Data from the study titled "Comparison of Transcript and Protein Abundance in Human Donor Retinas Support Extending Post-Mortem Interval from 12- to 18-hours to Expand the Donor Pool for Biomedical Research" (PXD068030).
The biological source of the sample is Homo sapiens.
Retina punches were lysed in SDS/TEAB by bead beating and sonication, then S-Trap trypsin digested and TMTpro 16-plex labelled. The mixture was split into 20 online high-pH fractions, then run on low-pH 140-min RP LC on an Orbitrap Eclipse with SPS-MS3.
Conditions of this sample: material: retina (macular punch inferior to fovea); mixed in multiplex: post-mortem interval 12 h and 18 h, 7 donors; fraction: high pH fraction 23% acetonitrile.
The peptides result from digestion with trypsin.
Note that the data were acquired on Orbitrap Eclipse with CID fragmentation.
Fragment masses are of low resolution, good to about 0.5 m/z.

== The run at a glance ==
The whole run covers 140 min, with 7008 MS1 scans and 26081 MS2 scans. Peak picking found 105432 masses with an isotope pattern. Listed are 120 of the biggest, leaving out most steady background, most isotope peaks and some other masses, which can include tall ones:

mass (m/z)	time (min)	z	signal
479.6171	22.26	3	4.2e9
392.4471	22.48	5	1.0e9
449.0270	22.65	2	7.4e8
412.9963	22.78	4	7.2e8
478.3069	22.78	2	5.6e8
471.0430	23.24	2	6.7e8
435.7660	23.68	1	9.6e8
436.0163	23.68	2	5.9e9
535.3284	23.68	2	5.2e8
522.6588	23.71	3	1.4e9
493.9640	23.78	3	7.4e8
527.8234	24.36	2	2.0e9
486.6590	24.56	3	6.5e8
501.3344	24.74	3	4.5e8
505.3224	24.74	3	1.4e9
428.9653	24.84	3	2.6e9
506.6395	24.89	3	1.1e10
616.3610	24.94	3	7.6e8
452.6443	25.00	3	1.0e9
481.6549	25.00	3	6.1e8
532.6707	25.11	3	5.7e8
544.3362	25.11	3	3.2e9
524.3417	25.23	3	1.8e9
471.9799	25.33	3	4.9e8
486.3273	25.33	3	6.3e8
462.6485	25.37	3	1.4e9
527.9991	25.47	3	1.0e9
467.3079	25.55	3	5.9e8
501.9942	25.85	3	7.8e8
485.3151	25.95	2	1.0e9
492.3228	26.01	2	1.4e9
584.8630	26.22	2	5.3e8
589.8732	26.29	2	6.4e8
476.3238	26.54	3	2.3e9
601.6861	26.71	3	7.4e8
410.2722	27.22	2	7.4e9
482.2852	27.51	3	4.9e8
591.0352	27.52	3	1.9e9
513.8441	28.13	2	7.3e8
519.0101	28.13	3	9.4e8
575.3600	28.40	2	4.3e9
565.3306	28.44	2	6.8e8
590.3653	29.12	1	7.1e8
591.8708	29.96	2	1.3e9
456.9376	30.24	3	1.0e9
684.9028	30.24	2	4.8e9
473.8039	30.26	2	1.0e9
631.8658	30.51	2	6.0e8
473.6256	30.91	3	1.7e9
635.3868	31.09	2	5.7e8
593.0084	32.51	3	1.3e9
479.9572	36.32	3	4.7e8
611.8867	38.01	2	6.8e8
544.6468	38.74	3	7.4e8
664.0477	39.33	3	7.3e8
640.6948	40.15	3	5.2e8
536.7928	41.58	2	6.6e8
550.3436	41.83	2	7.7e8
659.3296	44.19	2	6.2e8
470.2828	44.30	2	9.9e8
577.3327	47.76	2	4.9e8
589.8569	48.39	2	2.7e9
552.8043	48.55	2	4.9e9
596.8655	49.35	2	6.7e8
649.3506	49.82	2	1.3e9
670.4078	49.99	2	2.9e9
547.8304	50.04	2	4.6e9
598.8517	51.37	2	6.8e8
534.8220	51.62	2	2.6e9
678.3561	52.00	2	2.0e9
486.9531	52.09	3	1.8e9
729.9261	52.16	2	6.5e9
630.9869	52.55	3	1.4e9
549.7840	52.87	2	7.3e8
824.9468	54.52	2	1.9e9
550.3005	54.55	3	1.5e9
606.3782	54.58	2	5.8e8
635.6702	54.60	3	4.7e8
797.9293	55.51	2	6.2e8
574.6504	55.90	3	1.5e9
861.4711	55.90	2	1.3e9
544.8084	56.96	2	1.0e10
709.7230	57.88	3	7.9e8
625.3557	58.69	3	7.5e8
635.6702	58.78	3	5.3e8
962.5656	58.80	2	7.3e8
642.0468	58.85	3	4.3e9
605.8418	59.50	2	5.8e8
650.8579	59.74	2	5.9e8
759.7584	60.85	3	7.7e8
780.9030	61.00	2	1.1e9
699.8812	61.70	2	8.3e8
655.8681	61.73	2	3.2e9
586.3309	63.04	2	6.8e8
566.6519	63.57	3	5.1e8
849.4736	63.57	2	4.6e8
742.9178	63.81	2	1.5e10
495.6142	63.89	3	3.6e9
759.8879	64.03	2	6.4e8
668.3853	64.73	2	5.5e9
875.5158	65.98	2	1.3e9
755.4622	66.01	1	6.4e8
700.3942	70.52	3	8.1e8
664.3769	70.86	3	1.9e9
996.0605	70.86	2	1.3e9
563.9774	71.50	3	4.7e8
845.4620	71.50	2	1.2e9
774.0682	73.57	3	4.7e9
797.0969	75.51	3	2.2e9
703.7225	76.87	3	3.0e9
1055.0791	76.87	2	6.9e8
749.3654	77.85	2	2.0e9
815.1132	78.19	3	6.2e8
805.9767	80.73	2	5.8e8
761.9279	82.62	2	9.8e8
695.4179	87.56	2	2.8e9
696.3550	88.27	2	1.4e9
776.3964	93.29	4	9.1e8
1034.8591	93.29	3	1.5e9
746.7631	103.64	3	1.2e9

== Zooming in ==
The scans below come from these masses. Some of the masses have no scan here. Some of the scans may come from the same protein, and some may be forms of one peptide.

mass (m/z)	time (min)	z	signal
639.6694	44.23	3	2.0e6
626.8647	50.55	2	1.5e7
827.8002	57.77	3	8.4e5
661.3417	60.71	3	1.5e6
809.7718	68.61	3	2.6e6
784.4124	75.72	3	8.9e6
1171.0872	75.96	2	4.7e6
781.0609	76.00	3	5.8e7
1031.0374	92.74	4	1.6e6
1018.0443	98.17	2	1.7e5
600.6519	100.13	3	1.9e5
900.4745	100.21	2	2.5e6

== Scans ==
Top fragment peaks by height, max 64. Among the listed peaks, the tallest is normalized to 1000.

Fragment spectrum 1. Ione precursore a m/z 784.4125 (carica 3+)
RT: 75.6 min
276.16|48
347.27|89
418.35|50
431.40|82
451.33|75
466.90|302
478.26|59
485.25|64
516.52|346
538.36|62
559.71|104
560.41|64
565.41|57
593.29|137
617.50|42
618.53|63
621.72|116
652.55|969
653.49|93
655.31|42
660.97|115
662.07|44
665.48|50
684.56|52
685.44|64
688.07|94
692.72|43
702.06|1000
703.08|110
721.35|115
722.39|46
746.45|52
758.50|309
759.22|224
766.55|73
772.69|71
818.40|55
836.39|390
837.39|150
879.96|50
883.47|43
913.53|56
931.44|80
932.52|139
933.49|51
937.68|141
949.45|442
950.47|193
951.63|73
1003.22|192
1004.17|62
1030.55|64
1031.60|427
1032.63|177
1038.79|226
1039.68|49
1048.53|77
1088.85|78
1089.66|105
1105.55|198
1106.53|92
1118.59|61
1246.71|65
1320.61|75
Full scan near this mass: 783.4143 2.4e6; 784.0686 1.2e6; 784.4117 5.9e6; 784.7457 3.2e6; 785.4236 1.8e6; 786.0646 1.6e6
Fragment assignments:
  276.16 y(2) +TR
  347.27 y(3) +A
  478.26 y(4) +M
  593.29 y(5) +D
  721.35 y(6) +Q
  836.39 y(7) +D
  949.45 y(8) +I
  1048.53 y(9) +V
  1105.55 y(10) +G
  617.50 y(11)^2 +Q
  1320.61 y(12) +S
  660.97 y(12)^2
  418.35 b(1) +[TMTpro]-L
  618.53 b(3) +SL
  746.45 b(4) +Q
  431.40 b(5)^2 +D
  932.52 b(6) +A
  466.90 b(6)^2
  1031.60 b(7) +V
  1118.59 b(8) +S
  1246.71 b(9) +Q
  652.55 b(10)^2 +G
  702.06 b(11)^2 +V
  758.50 b(12)^2 +I
  879.96 b(14)^2 +DQ
  937.68 b(15)^2 +D
  1003.22 b(16)^2 +M
  1038.79 b(17)^2 +A
  818.40 y(7)-H2O
  931.44 y(8)-H2O
  1030.55 y(9)-H2O
  722.39 y(6) 13C
  837.39 y(7) 13C
  933.49 b(6) 13C
  950.47 y(8) 13C
  1032.63 b(7) 13C
  1106.53 y(10) 13C
Proposed peptides:
- [TMTpro]-LSLQDAVSQGVIDQDMATR (0.99)
Protein: Desmoplakin (DSP, P15924)

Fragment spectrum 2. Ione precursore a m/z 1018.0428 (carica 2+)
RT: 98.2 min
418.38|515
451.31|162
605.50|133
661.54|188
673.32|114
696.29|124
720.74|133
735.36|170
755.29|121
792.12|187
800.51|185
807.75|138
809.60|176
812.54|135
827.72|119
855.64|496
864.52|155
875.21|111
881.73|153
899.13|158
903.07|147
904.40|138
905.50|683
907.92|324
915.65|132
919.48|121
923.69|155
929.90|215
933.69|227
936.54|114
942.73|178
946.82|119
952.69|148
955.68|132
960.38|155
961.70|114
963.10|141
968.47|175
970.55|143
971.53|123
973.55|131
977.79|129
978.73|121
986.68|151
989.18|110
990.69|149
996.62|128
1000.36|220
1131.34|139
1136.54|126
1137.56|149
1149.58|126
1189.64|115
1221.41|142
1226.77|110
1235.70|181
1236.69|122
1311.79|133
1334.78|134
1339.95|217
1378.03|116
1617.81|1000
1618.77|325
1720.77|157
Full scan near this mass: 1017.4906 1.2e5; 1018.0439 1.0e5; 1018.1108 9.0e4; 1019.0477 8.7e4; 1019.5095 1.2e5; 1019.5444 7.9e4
Fragment assignments:
  696.29 y(7)
  809.60 y(8) +I
  1235.70 y(12)
  1334.78 y(13) +V
  1617.81 y(16) +PAD
  418.38 b(1) +[TMTpro]-I
  800.51 b(5)
  915.65 b(6) +D
  1226.77 b(9) +PLT
  1339.95 b(10) +I
  1236.69 y(12) 13C
  1618.77 y(16) 13C
Proposed peptides:
- [TMTpro]-IPADVDPLTITSSLSSD (0.80)
Protein: Alpha-crystallin B chain (CRYAB, P02511), if the peptide is right

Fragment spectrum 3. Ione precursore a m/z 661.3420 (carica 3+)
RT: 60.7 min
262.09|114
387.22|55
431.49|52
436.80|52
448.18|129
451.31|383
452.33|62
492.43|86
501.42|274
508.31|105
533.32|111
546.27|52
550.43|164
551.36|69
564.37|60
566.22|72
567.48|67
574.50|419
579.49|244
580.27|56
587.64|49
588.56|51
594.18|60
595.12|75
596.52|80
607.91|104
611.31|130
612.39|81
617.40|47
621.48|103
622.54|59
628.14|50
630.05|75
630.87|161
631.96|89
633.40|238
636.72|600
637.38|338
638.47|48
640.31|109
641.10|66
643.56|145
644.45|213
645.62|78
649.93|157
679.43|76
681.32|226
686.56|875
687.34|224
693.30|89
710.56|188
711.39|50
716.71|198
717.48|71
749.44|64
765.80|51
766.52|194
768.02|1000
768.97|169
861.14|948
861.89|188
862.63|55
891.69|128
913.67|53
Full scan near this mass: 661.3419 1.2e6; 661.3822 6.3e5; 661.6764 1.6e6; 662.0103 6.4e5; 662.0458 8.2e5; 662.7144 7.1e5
Fragment assignments:
  451.31 y(1) +K[TMTpro]
  501.42 y(6)^2
  579.49 y(8)^2 +GV
  686.56 y(10)^2 +VD
  768.02 y(11)^2 +Y
  861.14 y(12)^2 +W
  574.50 y(12)^3
  262.09 b(2) +FN
  448.18 b(3) +W
  611.31 b(4) +Y
  710.56 b(5) +V
  766.52 b(13)^2
  693.30 b(5)-NH3
  636.72 y(9)^2 or y(3)
  452.33 y(1) 13C
  711.39 b(5) 13C
Proposed peptides:
- FNWYVDGVEVHNAK[TMTpro] (0.99)
Protein: Immunoglobulin gamma-1 heavy chain (P0DOX5) (or a close relative)

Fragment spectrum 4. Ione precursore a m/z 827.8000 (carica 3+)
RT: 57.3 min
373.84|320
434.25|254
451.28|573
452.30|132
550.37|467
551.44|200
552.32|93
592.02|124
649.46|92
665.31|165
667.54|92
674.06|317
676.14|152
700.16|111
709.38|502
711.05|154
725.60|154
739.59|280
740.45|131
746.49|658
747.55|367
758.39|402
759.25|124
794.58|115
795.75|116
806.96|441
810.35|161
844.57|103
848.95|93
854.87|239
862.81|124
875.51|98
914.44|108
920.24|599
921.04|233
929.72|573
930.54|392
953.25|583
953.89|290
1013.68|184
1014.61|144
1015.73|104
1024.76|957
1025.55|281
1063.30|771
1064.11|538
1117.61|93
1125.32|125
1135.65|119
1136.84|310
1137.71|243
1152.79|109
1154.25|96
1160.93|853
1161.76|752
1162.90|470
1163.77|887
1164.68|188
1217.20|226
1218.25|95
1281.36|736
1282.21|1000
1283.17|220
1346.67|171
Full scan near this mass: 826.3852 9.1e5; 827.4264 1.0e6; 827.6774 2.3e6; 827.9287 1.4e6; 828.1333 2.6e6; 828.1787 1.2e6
Fragment assignments:
  451.28 y(1) +K[TMTpro]
  794.58 y(4) +ELT
  1152.79 y(7) +SRD
  1346.67 y(9) +PP
  674.06 y(9)^2
  862.81 y(12)^2 +YTL
  1024.76 y(15)^2 +PQV
  434.25 b(1) +[TMTpro]-E
  758.39 b(4) +PQV
  1135.65 b(7) +YTL
  709.38 b(10)^2 +PPS
  844.57 b(12)^2 +RD
  1117.61 b(7)-H2O
  700.16 b(10)-H2O^2
  665.31 y(3) or b(9)^2
  452.30 y(1) 13C
  759.25 b(4) 13C
Proposed peptides:
- [TMTpro]-EPQVYTLPPSRDELTK[TMTpro] (0.99)
Protein: Immunoglobulin gamma-1 heavy chain (P0DOX5) (or a close relative)

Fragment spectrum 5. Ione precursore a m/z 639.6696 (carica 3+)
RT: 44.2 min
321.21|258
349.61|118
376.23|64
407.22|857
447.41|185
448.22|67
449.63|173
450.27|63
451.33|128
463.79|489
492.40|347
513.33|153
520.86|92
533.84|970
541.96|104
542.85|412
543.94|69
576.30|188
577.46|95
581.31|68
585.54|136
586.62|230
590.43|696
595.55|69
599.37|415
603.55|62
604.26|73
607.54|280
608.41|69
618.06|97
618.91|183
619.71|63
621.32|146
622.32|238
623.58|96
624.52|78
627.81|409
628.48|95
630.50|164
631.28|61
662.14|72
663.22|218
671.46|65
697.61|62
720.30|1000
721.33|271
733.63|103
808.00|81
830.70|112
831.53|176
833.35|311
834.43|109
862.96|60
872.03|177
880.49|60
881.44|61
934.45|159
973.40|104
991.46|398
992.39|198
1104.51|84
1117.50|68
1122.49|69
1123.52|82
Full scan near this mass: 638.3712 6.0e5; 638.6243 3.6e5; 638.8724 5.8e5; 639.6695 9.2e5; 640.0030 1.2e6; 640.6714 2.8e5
Fragment assignments:
  576.30 y(4)
  663.22 y(5) +S
  720.30 y(6) +G
  833.35 y(7) +L
  934.45 y(8) +T
  991.46 y(9) +G
  1104.51 y(10) +L
  376.23 b(1) +[TMTpro]-A
  513.33 b(2) +H
  349.61 b(4)^2 +GQ
  407.22 b(5)^2 +D
  463.79 b(6)^2 +L
  492.40 b(7)^2 +G
  542.85 b(8)^2 +T
  599.37 b(9)^2 +L
  627.81 b(10)^2 +G
  671.46 b(11)^2 +S
  808.00 b(13)^2 +C[Carbamidomethyl]L
  872.03 b(14)^2 +Q
  533.84 b(8)-H2O^2
  590.43 b(9)-H2O^2
  618.91 b(10)-H2O^2
  862.96 b(14)-H2O^2
  577.46 y(4) 13C
  721.33 y(6) 13C
  834.43 y(7) 13C
  992.39 y(9) 13C
Proposed peptides:
- [TMTpro]-AHGQDLGTLGSC[Carbamidomethyl]LQR (0.99)
Protein: Collagen alpha-3(IV) chain (COL4A3, Q01955)

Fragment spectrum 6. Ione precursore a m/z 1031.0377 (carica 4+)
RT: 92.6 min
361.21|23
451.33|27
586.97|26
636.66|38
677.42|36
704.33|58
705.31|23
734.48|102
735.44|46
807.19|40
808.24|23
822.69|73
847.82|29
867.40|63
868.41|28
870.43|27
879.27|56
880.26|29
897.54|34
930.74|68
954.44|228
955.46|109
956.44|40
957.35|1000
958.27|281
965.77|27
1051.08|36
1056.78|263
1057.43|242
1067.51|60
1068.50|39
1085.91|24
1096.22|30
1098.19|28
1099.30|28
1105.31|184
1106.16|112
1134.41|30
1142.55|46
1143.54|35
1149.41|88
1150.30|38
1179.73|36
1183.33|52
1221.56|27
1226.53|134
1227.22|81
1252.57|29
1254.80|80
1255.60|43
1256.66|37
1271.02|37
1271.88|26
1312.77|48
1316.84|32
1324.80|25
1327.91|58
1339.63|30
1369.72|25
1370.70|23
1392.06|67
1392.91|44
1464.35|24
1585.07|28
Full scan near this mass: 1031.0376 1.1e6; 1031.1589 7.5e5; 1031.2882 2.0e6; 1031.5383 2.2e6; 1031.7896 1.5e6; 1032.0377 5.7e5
Fragment assignments:
  361.21 y(3) +GER
  704.33 y(6) +DEV
  867.40 y(7) +Y
  954.44 y(8) +S
  1067.51 y(9) +I
  1252.57 y(11) +GQ
  1339.63 y(12) +S
  1056.78 y(19)^2
  1105.31 y(20)^2 +P
  1183.33 y(21)^2 +R
  1324.80 y(24)^2 +GIL
  957.35 b(15)^2
  1149.41 b(19)^2
  1254.80 b(9)-NH3
  1369.72 b(10)-NH3
  705.31 y(6) 13C
  868.41 y(7) 13C
  955.46 y(8) 13C
  1068.50 y(9) 13C
  1255.60 b(9)-NH3 13C
  1370.70 b(10)-NH3 13C
Proposed peptides:
- [TMTpro]-QPVTVTELVDSGILRPSTVNELESGQISYDEVGER (0.99)
Protein: Desmoplakin (DSP, P15924)

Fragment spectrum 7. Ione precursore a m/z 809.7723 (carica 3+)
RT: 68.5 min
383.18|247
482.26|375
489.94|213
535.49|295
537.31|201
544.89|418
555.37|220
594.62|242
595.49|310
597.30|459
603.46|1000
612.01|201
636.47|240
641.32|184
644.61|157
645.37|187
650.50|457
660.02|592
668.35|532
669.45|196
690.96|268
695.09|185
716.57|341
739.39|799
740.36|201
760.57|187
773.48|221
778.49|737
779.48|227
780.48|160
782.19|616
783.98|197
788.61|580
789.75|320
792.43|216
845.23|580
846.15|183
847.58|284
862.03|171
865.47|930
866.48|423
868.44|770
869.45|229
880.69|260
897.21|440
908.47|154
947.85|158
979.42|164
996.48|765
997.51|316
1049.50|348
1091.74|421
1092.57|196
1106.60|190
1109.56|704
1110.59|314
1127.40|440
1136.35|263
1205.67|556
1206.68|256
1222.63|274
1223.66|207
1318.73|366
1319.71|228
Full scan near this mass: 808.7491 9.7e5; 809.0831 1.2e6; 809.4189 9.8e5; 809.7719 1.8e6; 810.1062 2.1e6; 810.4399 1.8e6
Fragment assignments:
  383.18 y(3) +HAR
  482.26 y(4) +V
  597.30 y(5) +D
  668.35 y(6) +A
  739.39 y(7) +A
  868.44 y(8) +E
  996.48 y(9) +Q
  1109.56 y(10) +L
  555.37 y(10)^2
  1222.63 y(11) +I
  612.01 y(11)^2
  782.19 y(15)^2
  537.31 b(2) +[TMTpro]-TM
  650.50 b(3) +I
  778.49 b(4) +Q
  865.47 b(5) +S
  1049.50 b(7) +PS
  1106.60 b(8) +G
  1205.67 b(9) +V
  1318.73 b(10) +I
  660.02 b(10)^2
  716.57 b(11)^2 +L
  845.23 b(13)^2 +QE
  1091.74 b(18)^2
  1127.40 b(19)^2 +A
  979.42 y(9)-NH3
  880.69 b(14)^2 or y(17)-H2O^2
  669.45 y(6) 13C
  740.36 y(7) 13C
  779.48 b(4) 13C
  866.48 b(5) 13C
  869.45 y(8) 13C
  997.51 y(9) 13C
  1110.59 y(10) 13C
  1206.68 b(9) 13C
  1223.66 y(11) 13C
  1319.71 b(10) 13C
Proposed peptides:
- [TMTpro]-TMIQSPSGVILQEAADVHAR (0.99)
Protein: Desmoplakin (DSP, P15924)

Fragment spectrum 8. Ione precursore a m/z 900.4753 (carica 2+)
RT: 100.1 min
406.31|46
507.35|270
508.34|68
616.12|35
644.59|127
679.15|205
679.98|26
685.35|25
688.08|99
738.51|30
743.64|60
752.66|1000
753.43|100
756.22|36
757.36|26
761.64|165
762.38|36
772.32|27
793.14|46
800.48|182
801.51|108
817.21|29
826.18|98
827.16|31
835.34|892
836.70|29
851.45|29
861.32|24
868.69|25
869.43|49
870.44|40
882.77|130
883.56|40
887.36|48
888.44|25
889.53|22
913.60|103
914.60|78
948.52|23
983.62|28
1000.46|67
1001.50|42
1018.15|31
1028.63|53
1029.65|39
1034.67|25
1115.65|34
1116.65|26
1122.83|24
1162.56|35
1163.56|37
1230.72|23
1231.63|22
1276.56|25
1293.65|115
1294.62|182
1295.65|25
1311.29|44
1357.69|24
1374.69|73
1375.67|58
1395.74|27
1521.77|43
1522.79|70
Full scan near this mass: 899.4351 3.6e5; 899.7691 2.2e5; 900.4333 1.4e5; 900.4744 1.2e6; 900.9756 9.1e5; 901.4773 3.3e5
Fragment assignments:
  685.35 y(6)
  772.32 y(7) +S
  887.36 y(8) +D
  1000.46 y(9) +L
  1293.65 y(12) +PPV
  406.31 b(1) +[TMTpro]-T
  507.35 b(2) +T
  800.48 b(5) +PPV
  913.60 b(6) +L
  1028.63 b(7) +D
  1115.65 b(8) +S
  1230.72 b(9) +D
  1374.69 b(11) +GS
  1521.77 b(12) +F
  869.43 y(8)-H2O
  508.34 b(2) 13C
  801.51 b(5) 13C
  888.44 y(8) 13C
  1001.50 y(9) 13C
  1029.65 b(7) 13C
  1116.65 b(8) 13C
  1231.63 b(9) 13C
  1375.67 b(11) 13C
Proposed peptides:
- [TMTpro]-TTPPVLDSDGSFFL (0.99)
Protein: Immunoglobulin gamma-1 heavy chain (P0DOX5) (or a close relative)

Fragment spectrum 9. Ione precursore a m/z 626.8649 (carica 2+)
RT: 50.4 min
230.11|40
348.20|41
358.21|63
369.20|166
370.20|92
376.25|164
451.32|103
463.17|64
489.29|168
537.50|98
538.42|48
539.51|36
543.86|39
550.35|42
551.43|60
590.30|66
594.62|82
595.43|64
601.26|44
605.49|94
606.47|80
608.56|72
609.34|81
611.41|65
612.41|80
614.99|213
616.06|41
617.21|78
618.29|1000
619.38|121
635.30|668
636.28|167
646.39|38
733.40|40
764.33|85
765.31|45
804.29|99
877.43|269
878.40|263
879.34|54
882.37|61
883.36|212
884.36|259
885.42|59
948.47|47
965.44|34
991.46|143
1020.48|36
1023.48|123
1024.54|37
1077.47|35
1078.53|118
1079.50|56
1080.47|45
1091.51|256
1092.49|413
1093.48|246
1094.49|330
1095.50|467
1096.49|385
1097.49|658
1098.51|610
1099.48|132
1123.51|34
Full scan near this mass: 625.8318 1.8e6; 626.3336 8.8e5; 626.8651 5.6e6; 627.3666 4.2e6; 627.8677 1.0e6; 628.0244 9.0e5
Fragment assignments:
  635.30 y(5)
  764.33 y(6) +E
  877.43 y(7) +L
  376.25 b(1) +[TMTpro]-A
  489.29 b(2) +L
  991.46 b(6)
  1078.53 b(7) +S
  358.21 y(3)-NH3
  617.21 y(5)-H2O
  601.26 b(3)-NH3
  348.20 a(1)
  590.30 a(3)
  636.28 y(5) 13C
  765.31 y(6) 13C
  1079.50 b(7) 13C
Proposed peptides:
- [TMTpro]-ALEPYISR (0.99)
Protein: Collagen alpha-3(IV) chain (COL4A3, Q01955)

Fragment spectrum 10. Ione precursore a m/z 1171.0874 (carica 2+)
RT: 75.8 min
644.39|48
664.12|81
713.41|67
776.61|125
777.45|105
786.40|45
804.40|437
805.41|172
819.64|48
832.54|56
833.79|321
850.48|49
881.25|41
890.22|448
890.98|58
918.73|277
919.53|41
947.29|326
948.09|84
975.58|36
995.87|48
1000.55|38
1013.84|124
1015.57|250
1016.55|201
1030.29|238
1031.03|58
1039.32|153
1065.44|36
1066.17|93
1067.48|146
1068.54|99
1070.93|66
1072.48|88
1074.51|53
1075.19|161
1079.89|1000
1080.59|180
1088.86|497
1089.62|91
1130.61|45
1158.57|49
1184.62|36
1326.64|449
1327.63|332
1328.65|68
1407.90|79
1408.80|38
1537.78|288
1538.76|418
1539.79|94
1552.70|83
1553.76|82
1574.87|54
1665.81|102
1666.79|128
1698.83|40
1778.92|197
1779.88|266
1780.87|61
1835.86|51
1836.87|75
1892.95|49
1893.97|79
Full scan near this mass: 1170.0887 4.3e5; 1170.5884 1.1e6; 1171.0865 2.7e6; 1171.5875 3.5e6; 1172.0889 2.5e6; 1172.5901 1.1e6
Fragment assignments:
  1015.57 y(10)
  1537.78 y(15)
  644.39 b(3) +[TMTpro]-THT
  804.40 b(4) +C[Carbamidomethyl]
  1158.57 b(7) +PPC[Carbamidomethyl]
  1326.64 b(9) +PA
  664.12 b(9)^2
  1552.70 b(11) +PE
  1665.81 b(12) +L
  833.79 b(12)^2
  1778.92 b(13) +L
  890.22 b(13)^2
  1835.86 b(14) +G
  1892.95 b(15) +G
  947.29 b(15)^2
  1039.32 b(17)^2 +PS
  1088.86 b(18)^2 +V
  786.40 b(4)-H2O
  1130.61 a(7)
  918.73 b(14)^2 or y(9)
  805.41 b(4) 13C
  1016.55 y(10) 13C
  1327.63 b(9) 13C
  1553.76 b(11) 13C
  1666.79 b(12) 13C
  1779.88 b(13) 13C
Proposed peptides:
- [TMTpro]-THTC[Carbamidomethyl]PPC[Carbamidomethyl]PAPELLGGPSVF (0.99)
Protein: Immunoglobulin gamma-1 heavy chain (P0DOX5) (or a close relative)

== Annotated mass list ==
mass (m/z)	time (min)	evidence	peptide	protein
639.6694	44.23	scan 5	[TMTpro]-AHGQDLGTLGSC[Carbamidomethyl]LQR	COL4A3
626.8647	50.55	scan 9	[TMTpro]-ALEPYISR	COL4A3
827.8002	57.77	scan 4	[TMTpro]-EPQVYTLPPSRDELTK[TMTpro]	Immunoglobulin gamma-1 heavy chain (P0DOX5) (or a close relative)
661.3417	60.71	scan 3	FNWYVDGVEVHNAK[TMTpro]	Immunoglobulin gamma-1 heavy chain (P0DOX5) (or a close relative)
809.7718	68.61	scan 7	[TMTpro]-TMIQSPSGVILQEAADVHAR	DSP
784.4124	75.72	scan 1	[TMTpro]-LSLQDAVSQGVIDQDMATR	DSP
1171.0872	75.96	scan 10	[TMTpro]-THTC[Carbamidomethyl]PPC[Carbamidomethyl]PAPELLGGPSVF	Immunoglobulin gamma-1 heavy chain (P0DOX5) (or a close relative)
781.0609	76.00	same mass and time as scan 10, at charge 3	[TMTpro]-THTC[Carbamidomethyl]PPC[Carbamidomethyl]PAPELLGGPSVF	Immunoglobulin gamma-1 heavy chain (P0DOX5) (or a close relative)
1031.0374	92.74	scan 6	[TMTpro]-QPVTVTELVDSGILRPSTVNELESGQISYDEVGER	DSP
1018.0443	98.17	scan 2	[TMTpro]-IPADVDPLTITSSLSSD (uncertain)	CRYAB, if the peptide is right
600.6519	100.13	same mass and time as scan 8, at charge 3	[TMTpro]-TTPPVLDSDGSFFL	Immunoglobulin gamma-1 heavy chain (P0DOX5) (or a close relative)
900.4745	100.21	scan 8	[TMTpro]-TTPPVLDSDGSFFL	Immunoglobulin gamma-1 heavy chain (P0DOX5) (or a close relative)

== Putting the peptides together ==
- Scans 1, 6 and 7: 3 peptides of Desmoplakin (DSP, P15924). These scans cover residues 983-1002, 2215-2249 and 2669-2687 of its 2871 residues.
- Scans 3, 4, 8 and 10: 4 peptides of Immunoglobulin gamma-1 heavy chain (P0DOX5). These scans cover residues 225-243, 277-290, 347-362 and 395-408 of its 449 residues. Each could also come from a close relative.
- Scans 5 and 9: 2 peptides of Collagen alpha-3(IV) chain (COL4A3, Q01955). These scans cover residues 1482-1496 and 1540-1547 of its 1670 residues.